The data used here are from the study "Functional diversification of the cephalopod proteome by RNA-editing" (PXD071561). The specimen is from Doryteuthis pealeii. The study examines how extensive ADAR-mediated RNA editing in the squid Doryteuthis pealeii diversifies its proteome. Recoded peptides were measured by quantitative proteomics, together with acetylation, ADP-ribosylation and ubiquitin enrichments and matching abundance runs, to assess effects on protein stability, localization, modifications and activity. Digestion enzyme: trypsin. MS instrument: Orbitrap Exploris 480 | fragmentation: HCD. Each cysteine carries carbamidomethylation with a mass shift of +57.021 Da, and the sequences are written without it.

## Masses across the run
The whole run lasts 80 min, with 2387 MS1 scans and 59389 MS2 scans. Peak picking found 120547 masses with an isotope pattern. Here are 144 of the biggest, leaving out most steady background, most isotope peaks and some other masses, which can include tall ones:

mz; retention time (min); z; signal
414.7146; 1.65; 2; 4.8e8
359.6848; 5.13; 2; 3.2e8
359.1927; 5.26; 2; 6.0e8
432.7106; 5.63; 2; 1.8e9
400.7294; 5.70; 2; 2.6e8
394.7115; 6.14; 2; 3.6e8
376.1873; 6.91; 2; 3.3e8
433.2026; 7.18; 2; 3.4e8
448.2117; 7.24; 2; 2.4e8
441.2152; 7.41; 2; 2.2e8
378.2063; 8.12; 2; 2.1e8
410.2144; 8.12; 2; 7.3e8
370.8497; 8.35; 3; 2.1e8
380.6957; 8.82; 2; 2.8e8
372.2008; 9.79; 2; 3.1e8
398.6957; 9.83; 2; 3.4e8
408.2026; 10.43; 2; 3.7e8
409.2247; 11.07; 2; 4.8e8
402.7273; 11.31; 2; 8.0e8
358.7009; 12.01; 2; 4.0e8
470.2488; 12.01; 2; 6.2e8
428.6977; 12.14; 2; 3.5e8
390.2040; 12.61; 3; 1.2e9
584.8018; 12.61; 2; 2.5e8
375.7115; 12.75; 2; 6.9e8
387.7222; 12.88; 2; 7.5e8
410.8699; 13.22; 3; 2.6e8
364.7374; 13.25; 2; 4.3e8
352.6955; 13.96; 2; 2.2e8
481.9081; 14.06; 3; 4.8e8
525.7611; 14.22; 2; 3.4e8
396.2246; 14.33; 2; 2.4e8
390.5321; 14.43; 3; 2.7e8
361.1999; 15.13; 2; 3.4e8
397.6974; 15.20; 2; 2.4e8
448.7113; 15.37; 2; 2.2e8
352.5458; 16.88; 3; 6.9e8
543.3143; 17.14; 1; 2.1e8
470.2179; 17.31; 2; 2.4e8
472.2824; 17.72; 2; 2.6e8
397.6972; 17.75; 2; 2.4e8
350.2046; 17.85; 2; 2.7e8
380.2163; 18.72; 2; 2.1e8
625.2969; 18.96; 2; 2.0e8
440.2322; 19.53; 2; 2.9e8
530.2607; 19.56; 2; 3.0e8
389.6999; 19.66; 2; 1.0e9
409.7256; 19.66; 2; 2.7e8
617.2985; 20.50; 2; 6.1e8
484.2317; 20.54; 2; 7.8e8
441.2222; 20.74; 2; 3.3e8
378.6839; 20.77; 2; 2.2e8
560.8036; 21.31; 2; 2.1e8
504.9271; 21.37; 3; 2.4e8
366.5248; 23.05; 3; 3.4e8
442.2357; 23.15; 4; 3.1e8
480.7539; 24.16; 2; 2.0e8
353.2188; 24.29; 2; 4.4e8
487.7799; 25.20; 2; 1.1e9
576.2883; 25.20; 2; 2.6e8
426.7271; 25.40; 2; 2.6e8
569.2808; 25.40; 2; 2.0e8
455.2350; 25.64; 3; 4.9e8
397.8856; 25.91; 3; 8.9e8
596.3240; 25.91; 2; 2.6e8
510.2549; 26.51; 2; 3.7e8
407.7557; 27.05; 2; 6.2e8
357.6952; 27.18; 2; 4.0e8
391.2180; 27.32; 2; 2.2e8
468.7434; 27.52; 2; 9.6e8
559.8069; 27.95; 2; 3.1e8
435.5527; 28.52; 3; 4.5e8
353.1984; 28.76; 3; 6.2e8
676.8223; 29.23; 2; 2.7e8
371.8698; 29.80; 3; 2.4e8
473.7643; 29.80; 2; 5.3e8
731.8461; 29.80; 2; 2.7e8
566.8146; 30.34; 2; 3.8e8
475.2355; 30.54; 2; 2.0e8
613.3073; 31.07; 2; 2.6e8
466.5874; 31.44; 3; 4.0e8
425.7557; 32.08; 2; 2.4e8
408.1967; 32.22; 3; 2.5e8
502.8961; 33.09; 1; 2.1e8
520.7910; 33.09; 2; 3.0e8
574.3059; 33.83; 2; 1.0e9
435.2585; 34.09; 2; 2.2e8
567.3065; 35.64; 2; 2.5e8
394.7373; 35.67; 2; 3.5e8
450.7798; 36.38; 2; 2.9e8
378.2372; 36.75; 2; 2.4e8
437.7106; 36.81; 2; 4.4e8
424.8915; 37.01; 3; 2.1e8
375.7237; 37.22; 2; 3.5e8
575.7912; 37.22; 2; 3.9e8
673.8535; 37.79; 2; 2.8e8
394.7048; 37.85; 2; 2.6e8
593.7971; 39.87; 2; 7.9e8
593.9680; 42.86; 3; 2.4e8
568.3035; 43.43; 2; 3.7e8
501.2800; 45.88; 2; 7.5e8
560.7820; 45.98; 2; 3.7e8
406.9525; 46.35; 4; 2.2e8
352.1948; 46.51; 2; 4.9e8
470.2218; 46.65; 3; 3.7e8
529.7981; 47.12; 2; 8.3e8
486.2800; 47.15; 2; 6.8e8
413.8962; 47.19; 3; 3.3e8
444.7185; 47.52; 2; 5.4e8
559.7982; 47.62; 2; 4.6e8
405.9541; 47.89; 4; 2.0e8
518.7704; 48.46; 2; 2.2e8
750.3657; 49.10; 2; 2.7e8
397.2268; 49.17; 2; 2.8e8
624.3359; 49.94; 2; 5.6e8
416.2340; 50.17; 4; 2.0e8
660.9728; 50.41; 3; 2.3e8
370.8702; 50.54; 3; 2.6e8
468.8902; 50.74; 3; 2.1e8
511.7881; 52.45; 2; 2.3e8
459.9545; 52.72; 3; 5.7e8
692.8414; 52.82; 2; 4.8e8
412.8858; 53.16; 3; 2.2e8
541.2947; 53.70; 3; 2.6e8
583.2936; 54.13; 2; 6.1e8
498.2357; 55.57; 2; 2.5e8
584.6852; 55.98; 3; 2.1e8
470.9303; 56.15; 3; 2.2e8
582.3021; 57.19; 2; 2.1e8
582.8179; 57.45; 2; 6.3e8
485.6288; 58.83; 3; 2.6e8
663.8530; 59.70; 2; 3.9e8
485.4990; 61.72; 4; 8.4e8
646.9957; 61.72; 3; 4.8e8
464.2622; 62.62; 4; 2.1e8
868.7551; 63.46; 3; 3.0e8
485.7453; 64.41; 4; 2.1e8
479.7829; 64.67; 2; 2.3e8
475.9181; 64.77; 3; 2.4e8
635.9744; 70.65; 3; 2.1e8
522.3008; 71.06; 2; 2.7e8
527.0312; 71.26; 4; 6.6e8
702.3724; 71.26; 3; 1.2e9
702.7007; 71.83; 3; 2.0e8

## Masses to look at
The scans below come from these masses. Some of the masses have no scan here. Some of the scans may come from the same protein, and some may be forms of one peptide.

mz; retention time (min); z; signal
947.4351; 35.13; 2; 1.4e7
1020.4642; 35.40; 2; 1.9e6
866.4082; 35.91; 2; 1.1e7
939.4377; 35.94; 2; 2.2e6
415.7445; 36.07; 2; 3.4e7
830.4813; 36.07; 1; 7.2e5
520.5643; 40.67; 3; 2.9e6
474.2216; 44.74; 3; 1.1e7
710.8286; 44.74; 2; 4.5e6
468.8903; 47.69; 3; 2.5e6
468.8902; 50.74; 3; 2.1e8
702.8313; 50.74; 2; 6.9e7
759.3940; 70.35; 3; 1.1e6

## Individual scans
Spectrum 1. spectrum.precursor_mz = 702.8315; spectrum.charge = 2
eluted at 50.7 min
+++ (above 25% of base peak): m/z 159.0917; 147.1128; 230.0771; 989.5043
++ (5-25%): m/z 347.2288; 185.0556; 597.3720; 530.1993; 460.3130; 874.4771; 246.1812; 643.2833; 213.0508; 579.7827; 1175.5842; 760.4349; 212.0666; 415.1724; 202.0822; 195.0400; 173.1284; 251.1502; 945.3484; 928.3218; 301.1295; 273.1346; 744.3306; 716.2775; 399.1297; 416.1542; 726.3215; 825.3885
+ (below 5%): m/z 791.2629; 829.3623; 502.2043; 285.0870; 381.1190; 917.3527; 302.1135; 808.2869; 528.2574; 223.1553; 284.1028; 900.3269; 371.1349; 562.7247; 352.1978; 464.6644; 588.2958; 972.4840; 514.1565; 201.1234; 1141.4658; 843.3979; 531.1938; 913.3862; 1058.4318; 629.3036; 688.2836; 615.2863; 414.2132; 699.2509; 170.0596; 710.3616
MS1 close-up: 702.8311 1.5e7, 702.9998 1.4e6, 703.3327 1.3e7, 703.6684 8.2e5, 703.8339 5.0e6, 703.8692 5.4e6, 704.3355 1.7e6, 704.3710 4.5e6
Matched peaks: 147.11 is y1, 246.18 is y2, 347.23 is y3, 460.31 is y4, 597.37 is y5, 760.43 is y6, 874.48 is y7, 989.50 is y8, 1175.58 is y9, 588.30 is y9^2, 230.08 is b2, 416.15 is b3, 808.29 is b6, 945.35 is b7, 1058.43 is b8, 972.48 is y8-NH3, 579.78 is y9-NH3^2, 212.07 is b2-H2O, 213.05 is b2-NH3, 399.13 is b3-NH3, 514.16 is b4-NH3, 791.26 is b6-NH3, 928.32 is b7-NH3, 464.66 is b7-NH3^2, 1141.47 is b9-H2O, 202.08 is a2, 917.35 is a7, 173.13 is int(TV-CO), 201.12 is int(TV), 223.16 is int(HI-CO), 251.15 is int(HI), 273.13 is int(NW-CO), 301.13 is int(NW), 302.11 is int(WD), 352.20 is int(HIT), 414.21 is int(YHI), 415.17 is int(NYH), 528.26 is int(NYHI), 530.20 is int(NWDN), 159.09 is imm W
Assignment: DNWDNYHITVK - 99%
From: Na+/K+ ATPase beta subunit (A4LAB0, Doryteuthis pealeii)

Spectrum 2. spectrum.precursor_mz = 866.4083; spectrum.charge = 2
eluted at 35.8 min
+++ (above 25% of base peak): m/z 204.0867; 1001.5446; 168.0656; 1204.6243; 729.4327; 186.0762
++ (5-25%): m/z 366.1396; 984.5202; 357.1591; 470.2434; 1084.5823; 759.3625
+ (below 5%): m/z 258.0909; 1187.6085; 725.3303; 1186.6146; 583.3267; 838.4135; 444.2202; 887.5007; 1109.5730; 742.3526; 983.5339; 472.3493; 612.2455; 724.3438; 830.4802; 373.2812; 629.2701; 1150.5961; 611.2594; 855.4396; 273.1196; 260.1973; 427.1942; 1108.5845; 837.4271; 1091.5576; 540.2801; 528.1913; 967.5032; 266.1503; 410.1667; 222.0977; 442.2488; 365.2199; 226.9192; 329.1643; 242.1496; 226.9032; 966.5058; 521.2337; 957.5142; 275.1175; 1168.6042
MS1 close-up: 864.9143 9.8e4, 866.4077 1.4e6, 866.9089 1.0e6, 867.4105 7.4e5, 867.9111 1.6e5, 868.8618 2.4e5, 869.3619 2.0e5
Matched peaks: 260.20 is y2, 373.28 is y3, 472.35 is y4, 729.43 is y6, 365.22 is y6^2, 830.48 is y7, 887.50 is y8, 273.12 is b3, 629.27 is b6, 742.35 is b7, 855.44 is b8, 611.26 is b6-H2O, 612.25 is b6-NH3, 724.34 is b7-H2O, 725.33 is b7-NH3, 837.43 is b8-H2O, 838.41 is b8-NH3, 168.07 is HexNAc-2H2O, 186.08 is HexNAc-H2O, 204.09 is HexNAc, 366.14 is HexHexNAc, 528.19 is Hex2HexNAc, 1001.54 is Y0, 1204.62 is Y1, 258.09 is int(PC), 357.16 is int(PCV), 470.24 is int(PCVL), 583.33 is int(PCVLL)
Assignment: N[Glycan:HexNAc2Hex2]GTPCVLLK - 90%
From: Na+/K+ ATPase beta subunit (A4LAB0, Doryteuthis pealeii)

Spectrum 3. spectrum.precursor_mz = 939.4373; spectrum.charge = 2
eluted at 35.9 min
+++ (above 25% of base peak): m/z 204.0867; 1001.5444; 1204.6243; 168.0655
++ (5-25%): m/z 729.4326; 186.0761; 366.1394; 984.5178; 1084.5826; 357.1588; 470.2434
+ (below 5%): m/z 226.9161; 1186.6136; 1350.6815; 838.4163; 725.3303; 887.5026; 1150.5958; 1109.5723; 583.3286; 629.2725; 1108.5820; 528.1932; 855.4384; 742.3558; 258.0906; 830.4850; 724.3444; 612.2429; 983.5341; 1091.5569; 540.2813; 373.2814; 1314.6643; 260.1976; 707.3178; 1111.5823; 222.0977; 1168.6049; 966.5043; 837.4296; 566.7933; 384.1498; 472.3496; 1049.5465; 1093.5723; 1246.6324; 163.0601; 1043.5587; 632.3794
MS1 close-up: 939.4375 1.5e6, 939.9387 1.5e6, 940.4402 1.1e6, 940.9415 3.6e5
Matched peaks: 260.20 is y2, 373.28 is y3, 472.35 is y4, 632.38 is y5, 729.43 is y6, 830.49 is y7, 887.50 is y8, 629.27 is b6, 742.36 is b7, 855.44 is b8, 612.24 is b6-NH3, 724.34 is b7-H2O, 725.33 is b7-NH3, 837.43 is b8-H2O, 838.42 is b8-NH3, 168.07 is HexNAc-2H2O, 186.08 is HexNAc-H2O, 204.09 is HexNAc, 366.14 is HexHexNAc, 528.19 is Hex2HexNAc, 1001.54 is Y0, 1204.62 is Y1, 1350.68 is Y1+Fuc, 258.09 is int(PC), 357.16 is int(PCV), 470.24 is int(PCVL), 583.33 is int(PCVLL)
Assignment: N[Glycan:HexNAc2Hex2Fuc1]GTPCVLLK - 90%
From: Na+/K+ ATPase beta subunit (A4LAB0, Doryteuthis pealeii)

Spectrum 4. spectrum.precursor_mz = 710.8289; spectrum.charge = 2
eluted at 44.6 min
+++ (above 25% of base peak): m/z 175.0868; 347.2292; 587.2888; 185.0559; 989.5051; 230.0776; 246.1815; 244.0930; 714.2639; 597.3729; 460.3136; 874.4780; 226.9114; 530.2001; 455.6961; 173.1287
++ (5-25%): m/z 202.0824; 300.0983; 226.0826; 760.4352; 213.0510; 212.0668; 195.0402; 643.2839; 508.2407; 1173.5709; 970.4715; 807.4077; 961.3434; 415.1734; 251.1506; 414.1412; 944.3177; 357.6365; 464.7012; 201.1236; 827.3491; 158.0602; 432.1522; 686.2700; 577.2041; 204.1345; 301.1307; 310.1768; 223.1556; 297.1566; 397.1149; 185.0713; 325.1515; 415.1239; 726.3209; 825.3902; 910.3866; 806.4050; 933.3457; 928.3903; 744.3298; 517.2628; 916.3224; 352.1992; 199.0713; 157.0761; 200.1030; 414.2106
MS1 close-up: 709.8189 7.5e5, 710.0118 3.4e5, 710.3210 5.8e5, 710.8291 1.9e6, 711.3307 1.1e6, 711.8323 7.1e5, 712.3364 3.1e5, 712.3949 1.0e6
Relative to scan 1, this peptide measures about 15.99 Da heavier. Recurring here: scan 1's b2, y2, y3, y4, y5, y6, y7 and y8. Shifted by that mass: that scan's b3 to 432.15, b7 to 961.34.
Matched peaks: 246.18 is y2, 347.23 is y3, 460.31 is y4, 597.37 is y5, 760.44 is y6, 874.48 is y7, 989.51 is y8, 230.08 is b2, 432.15 is b3, 961.34 is b7, 1173.57 is y9-H2O, 587.29 is y9-H2O^2, 212.07 is b2-H2O, 213.05 is b2-NH3, 414.14 is b3-H2O, 415.12 is b3-NH3, 944.32 is b7-NH3, 202.08 is a2, 933.35 is a7, 352.20 is int(HIT), 414.21 is int(YHI), 415.17 is int(NYH), 530.20 is int(DNYH)
Assignment: DNW[Oxidation]DNYHITVK - 90%
From: Na+/K+ ATPase beta subunit (A4LAB0, Doryteuthis pealeii)

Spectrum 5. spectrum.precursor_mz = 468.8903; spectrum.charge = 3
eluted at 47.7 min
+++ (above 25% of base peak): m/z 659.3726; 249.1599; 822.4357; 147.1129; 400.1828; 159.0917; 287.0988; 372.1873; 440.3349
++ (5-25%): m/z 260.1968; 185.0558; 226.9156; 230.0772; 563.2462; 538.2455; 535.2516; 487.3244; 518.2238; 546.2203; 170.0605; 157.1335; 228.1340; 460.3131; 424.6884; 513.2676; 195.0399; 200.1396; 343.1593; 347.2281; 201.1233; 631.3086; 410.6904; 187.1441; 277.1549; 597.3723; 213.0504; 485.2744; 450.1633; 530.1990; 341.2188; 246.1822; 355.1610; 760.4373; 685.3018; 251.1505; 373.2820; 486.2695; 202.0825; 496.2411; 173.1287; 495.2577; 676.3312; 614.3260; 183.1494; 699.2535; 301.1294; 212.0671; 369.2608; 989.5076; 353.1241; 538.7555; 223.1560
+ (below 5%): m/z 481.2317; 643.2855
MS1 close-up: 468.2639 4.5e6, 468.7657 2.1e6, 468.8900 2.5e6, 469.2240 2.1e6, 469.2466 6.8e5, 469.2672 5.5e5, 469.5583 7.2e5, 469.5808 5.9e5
The same neutral mass as scan 1, at another charge, but 3 min earlier. The peaks in common include that scan's b2, y1, y2, y3, y4, y5, y6 and y8.
Matched peaks: 147.11 is y1, 246.18 is y2, 347.23 is y3, 460.31 is y4, 597.37 is y5, 760.44 is y6, 989.51 is y8, 495.26 is y8^2, 230.08 is b2, 212.07 is b2-H2O, 213.05 is b2-NH3, 202.08 is a2, 159.09 is imm W
Assignment: DNWDNYHITVK - 99%
From: Na+/K+ ATPase beta subunit (A4LAB0, Doryteuthis pealeii)

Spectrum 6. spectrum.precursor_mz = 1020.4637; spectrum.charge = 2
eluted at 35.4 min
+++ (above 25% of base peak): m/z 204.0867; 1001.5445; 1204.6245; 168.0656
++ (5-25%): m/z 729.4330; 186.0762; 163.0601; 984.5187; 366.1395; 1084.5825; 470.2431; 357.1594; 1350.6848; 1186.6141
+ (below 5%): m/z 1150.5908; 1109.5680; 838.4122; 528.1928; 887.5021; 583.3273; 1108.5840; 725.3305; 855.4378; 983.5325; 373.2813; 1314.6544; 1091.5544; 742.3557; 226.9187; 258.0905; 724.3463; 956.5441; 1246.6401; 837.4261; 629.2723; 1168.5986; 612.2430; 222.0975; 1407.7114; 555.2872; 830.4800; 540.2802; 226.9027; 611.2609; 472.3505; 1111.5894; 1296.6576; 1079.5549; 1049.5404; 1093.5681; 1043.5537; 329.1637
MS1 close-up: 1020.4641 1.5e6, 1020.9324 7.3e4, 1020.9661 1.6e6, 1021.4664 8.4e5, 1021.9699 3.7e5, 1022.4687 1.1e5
Matched peaks: 373.28 is y3, 472.35 is y4, 729.43 is y6, 830.48 is y7, 887.50 is y8, 629.27 is b6, 742.36 is b7, 855.44 is b8, 611.26 is b6-H2O, 612.24 is b6-NH3, 724.35 is b7-H2O, 725.33 is b7-NH3, 837.43 is b8-H2O, 838.41 is b8-NH3, 168.07 is HexNAc-2H2O, 186.08 is HexNAc-H2O, 204.09 is HexNAc, 366.14 is HexHexNAc, 528.19 is Hex2HexNAc, 1001.54 is Y0, 1204.62 is Y1, 1350.68 is Y1+Fuc, 1407.71 is Y2, 258.09 is int(PC), 357.16 is int(PCV), 470.24 is int(PCVL), 583.33 is int(PCVLL)
Assignment: N[Glycan:HexNAc2Hex3Fuc1]GTPCVLLK - 90%
From: Na+/K+ ATPase beta subunit (A4LAB0, Doryteuthis pealeii)

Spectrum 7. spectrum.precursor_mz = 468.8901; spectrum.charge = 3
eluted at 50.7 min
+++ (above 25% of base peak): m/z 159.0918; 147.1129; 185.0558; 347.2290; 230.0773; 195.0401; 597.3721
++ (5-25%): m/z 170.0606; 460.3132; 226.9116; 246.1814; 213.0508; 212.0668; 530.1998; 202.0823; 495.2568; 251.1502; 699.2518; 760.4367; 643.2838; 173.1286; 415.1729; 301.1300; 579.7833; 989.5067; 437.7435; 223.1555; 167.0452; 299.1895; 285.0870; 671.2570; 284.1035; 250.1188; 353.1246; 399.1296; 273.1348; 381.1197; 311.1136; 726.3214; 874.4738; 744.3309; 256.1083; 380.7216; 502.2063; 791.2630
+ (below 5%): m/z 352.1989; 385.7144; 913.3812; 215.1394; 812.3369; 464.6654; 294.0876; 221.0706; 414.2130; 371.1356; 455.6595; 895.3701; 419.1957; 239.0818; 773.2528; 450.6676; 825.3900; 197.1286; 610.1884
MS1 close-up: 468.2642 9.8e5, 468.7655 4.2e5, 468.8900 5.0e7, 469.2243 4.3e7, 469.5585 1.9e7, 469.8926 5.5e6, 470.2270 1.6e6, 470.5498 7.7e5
Same neutral mass as scan 1, at another charge and at about the same time. The peaks in common include scan 1's y1, y2, y3, y4, y5, y6, y7 and y8.
Matched peaks: 147.11 is y1, 246.18 is y2, 347.23 is y3, 460.31 is y4, 597.37 is y5, 299.19 is y5^2, 760.44 is y6, 380.72 is y6^2, 874.47 is y7, 437.74 is y7^2, 989.51 is y8, 495.26 is y8^2, 230.08 is b2, 579.78 is y9-NH3^2, 212.07 is b2-H2O, 213.05 is b2-NH3, 399.13 is b3-NH3, 791.26 is b6-NH3, 464.67 is b7-NH3^2, 202.08 is a2, 197.13 is int(IT-H2O), 215.14 is int(IT), 223.16 is int(HI-CO), 251.15 is int(HI), 273.13 is int(NW-CO), 301.13 is int(NW), 352.20 is int(HIT), 414.21 is int(YHI), 415.17 is int(NYH), 530.20 is int(NWDN), 159.09 is imm W
Assignment: DNWDNYHITVK - 99%
From: Na+/K+ ATPase beta subunit (A4LAB0, Doryteuthis pealeii)

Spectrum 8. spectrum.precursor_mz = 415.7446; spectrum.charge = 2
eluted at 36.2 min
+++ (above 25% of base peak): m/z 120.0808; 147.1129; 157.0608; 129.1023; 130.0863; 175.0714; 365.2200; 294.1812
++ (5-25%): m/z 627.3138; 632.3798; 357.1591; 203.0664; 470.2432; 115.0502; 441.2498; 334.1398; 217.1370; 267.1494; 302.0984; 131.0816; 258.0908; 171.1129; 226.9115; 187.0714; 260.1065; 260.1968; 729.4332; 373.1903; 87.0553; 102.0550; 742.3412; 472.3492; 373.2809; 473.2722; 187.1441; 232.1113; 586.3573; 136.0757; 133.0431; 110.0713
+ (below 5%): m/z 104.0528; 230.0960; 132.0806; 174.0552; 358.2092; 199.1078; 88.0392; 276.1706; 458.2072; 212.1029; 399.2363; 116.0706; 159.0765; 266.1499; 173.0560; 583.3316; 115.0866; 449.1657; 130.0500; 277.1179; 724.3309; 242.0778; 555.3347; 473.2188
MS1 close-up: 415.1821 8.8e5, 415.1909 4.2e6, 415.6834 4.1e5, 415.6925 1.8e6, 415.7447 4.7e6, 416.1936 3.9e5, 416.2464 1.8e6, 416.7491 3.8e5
Matched peaks: 147.11 is y1, 260.20 is y2, 373.28 is y3, 472.35 is y4, 632.38 is y5, 729.43 is y6, 365.22 is y6^2, 199.11 is b2, 458.21 is b4, 129.10 is y1-H2O, 130.09 is y1-NH3, 171.11 is a2, 357.16 is int(PCV), 373.19 is int(CVL), 470.24 is int(PCVL), 583.33 is int(PCVLL), 133.04 is imm C(cam)
Assignment: TPCVLLK - 99%
From: Na+/K+ ATPase beta subunit (A4LAB0, Doryteuthis pealeii)

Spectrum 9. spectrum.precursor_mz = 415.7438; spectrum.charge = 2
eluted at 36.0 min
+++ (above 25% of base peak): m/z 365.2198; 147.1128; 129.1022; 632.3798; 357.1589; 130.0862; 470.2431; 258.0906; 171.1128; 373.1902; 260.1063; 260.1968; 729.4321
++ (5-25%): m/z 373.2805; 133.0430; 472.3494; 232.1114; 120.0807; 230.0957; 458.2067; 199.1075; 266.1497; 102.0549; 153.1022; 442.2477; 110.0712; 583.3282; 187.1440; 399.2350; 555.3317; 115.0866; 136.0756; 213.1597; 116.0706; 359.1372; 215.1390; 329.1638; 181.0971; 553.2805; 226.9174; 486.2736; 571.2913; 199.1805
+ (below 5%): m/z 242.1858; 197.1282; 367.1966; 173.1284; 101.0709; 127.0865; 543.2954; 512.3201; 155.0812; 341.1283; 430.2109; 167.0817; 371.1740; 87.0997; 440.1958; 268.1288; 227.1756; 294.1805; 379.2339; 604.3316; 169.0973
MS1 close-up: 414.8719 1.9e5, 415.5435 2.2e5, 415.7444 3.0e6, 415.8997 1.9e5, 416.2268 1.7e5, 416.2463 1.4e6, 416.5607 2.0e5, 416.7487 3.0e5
Same precursor as scan 8 and at about the same time. The peaks in common include scan 8's b4, y1, y2, y3, y4, y5, y6 and y6^2.
Matched peaks: 147.11 is y1, 260.20 is y2, 373.28 is y3, 472.35 is y4, 632.38 is y5, 729.43 is y6, 365.22 is y6^2, 199.11 is b2, 359.14 is b3, 458.21 is b4, 571.29 is b5, 129.10 is y1-H2O, 130.09 is y1-NH3, 242.19 is y2-H2O, 181.10 is b2-H2O, 341.13 is b3-H2O, 440.20 is b4-H2O, 553.28 is b5-H2O, 171.11 is a2, 430.21 is a4, 543.30 is a5, 199.18 is int(LL-CO), 213.16 is int(VL), 227.18 is int(LL), 230.10 is int(PC-CO), 232.11 is int(CV-CO), 258.09 is int(PC), 260.11 is int(CV), 357.16 is int(PCV), 373.19 is int(CVL), 470.24 is int(PCVL), 486.27 is int(CVLL), 583.33 is int(PCVLL), 133.04 is imm C(cam)
Assignment: TPCVLLK - 99%
From: Na+/K+ ATPase beta subunit (A4LAB0, Doryteuthis pealeii)

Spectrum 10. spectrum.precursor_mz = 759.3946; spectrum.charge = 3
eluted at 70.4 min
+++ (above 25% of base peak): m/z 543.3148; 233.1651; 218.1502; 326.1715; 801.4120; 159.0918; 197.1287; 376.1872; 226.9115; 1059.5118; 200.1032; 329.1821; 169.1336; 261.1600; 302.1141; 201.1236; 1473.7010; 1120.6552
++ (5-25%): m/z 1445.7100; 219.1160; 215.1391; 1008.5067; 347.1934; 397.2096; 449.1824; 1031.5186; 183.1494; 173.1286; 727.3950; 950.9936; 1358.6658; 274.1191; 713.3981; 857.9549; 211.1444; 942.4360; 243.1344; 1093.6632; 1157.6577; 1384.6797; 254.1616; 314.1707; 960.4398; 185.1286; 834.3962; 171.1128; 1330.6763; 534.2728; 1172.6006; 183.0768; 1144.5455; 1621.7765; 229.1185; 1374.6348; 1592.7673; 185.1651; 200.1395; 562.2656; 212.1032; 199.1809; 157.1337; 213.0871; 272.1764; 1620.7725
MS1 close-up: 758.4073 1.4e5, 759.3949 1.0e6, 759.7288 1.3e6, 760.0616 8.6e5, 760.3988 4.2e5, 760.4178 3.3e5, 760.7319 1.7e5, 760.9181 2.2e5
Matched peaks: 218.15 is y2, 347.19 is y3, 543.31 is y5, 801.41 is y14^2, 857.95 is y15^2, 950.99 is y16^2, 1008.51 is y17^2, 261.16 is b2, 376.19 is b3, 562.27 is b4, 200.14 is y2-H2O, 201.12 is y2-NH3, 329.18 is y3-H2O, 233.17 is a2, 534.27 is a4, 169.13 is int(VP-CO), 183.15 is int(IP-CO), 197.13 is int(VP), 211.14 is int(IP), 229.12 is int(VE), 254.16 is int(PR), 274.12 is int(DW-CO), 302.11 is int(DW), 326.17 is int(PVE), 397.21 is int(PVEA), 449.18 is int(FDW), 159.09 is imm W
Assignment: IFDWIPRPYTN[Deamidated]ETVPVEAK - 80%; other - 20%
From: Na+/K+ ATPase beta subunit (A4LAB0, Doryteuthis pealeii), if the peptide is right

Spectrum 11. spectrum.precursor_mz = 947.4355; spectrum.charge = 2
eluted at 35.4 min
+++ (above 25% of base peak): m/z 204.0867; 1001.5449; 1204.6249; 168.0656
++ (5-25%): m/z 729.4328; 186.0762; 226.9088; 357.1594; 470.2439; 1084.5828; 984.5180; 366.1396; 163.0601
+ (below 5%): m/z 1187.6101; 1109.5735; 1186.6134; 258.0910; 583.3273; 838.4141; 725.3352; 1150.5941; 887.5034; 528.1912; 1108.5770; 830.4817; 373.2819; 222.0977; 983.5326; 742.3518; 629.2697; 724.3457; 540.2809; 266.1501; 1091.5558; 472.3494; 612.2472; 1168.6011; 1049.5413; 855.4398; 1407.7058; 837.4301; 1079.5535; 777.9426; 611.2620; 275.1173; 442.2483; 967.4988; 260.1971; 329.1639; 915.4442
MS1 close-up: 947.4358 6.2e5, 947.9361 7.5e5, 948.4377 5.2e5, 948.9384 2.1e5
Matched peaks: 260.20 is y2, 373.28 is y3, 472.35 is y4, 729.43 is y6, 830.48 is y7, 887.50 is y8, 629.27 is b6, 742.35 is b7, 855.44 is b8, 611.26 is b6-H2O, 612.25 is b6-NH3, 724.35 is b7-H2O, 725.34 is b7-NH3, 837.43 is b8-H2O, 838.41 is b8-NH3, 168.07 is HexNAc-2H2O, 186.08 is HexNAc-H2O, 204.09 is HexNAc, 366.14 is HexHexNAc, 528.19 is Hex2HexNAc, 1001.54 is Y0, 1204.62 is Y1, 1407.71 is Y2, 258.09 is int(PC), 357.16 is int(PCV), 470.24 is int(PCVL), 583.33 is int(PCVLL)
Assignment: N[Glycan:HexNAc2Hex3]GTPCVLLK - 90%
From: Na+/K+ ATPase beta subunit (A4LAB0, Doryteuthis pealeii)

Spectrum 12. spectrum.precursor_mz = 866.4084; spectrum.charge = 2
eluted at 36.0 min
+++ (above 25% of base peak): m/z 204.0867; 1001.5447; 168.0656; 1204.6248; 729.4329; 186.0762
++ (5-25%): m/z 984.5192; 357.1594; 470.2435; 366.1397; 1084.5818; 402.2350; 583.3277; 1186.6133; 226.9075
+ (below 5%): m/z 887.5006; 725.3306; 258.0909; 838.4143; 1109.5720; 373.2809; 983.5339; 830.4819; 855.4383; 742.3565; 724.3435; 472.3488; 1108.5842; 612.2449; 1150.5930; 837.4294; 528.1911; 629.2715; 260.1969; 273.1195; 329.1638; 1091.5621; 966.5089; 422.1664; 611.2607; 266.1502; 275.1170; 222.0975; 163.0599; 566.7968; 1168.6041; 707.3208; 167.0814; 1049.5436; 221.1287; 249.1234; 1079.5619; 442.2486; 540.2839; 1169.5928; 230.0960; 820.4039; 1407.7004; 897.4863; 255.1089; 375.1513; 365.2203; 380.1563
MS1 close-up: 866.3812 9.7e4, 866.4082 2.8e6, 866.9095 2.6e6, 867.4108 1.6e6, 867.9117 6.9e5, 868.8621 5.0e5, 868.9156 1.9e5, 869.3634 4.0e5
Matched peaks: 260.20 is y2, 373.28 is y3, 472.35 is y4, 729.43 is y6, 365.22 is y6^2, 830.48 is y7, 887.50 is y8, 273.12 is b3, 629.27 is b6, 742.36 is b7, 855.44 is b8, 255.11 is b3-H2O, 611.26 is b6-H2O, 612.24 is b6-NH3, 724.34 is b7-H2O, 725.33 is b7-NH3, 837.43 is b8-H2O, 838.41 is b8-NH3, 168.07 is HexNAc-2H2O, 186.08 is HexNAc-H2O, 204.09 is HexNAc, 366.14 is HexHexNAc, 528.19 is Hex2HexNAc, 1001.54 is Y0, 1204.62 is Y1, 1407.70 is Y2, 230.10 is int(PC-CO), 258.09 is int(PC), 357.16 is int(PCV), 470.24 is int(PCVL), 583.33 is int(PCVLL)
Assignment: N[Glycan:HexNAc2Hex2]GTPCVLLK - 90%
From: Na+/K+ ATPase beta subunit (A4LAB0, Doryteuthis pealeii)

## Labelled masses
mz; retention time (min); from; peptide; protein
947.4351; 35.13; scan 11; N[Glycan:HexNAc2Hex3]GTPCVLLK; Na+/K+ ATPase beta subunit (A4LAB0)
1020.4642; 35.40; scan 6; N[Glycan:HexNAc2Hex3Fuc1]GTPCVLLK; Na+/K+ ATPase beta subunit (A4LAB0)
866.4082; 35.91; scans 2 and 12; N[Glycan:HexNAc2Hex2]GTPCVLLK; Na+/K+ ATPase beta subunit (A4LAB0)
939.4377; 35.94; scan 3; N[Glycan:HexNAc2Hex2Fuc1]GTPCVLLK; Na+/K+ ATPase beta subunit (A4LAB0)
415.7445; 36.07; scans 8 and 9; TPCVLLK; Na+/K+ ATPase beta subunit (A4LAB0)
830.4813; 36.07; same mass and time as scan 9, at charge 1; TPCVLLK; Na+/K+ ATPase beta subunit (A4LAB0)
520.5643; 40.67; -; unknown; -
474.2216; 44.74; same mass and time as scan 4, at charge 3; DNW[Oxidation]DNYHITVK; Na+/K+ ATPase beta subunit (A4LAB0)
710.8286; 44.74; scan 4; DNW[Oxidation]DNYHITVK; Na+/K+ ATPase beta subunit (A4LAB0)
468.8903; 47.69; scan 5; DNWDNYHITVK; Na+/K+ ATPase beta subunit (A4LAB0)
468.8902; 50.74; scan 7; DNWDNYHITVK; Na+/K+ ATPase beta subunit (A4LAB0)
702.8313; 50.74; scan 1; DNWDNYHITVK; Na+/K+ ATPase beta subunit (A4LAB0)
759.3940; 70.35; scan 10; IFDWIPRPYTN[Deamidated]ETVPVEAK (uncertain); Na+/K+ ATPase beta subunit (A4LAB0), if the peptide is right

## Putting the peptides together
- Scans 1, 2, 3, 4, 5, 6, 7, 8, 9, 11 and 12: 3 peptides of Na+/K+ ATPase beta subunit (A4LAB0, Doryteuthis pealeii). These scans cover residues 177-185 and 208-218 of its 301 residues. Scan 10 may belong here too.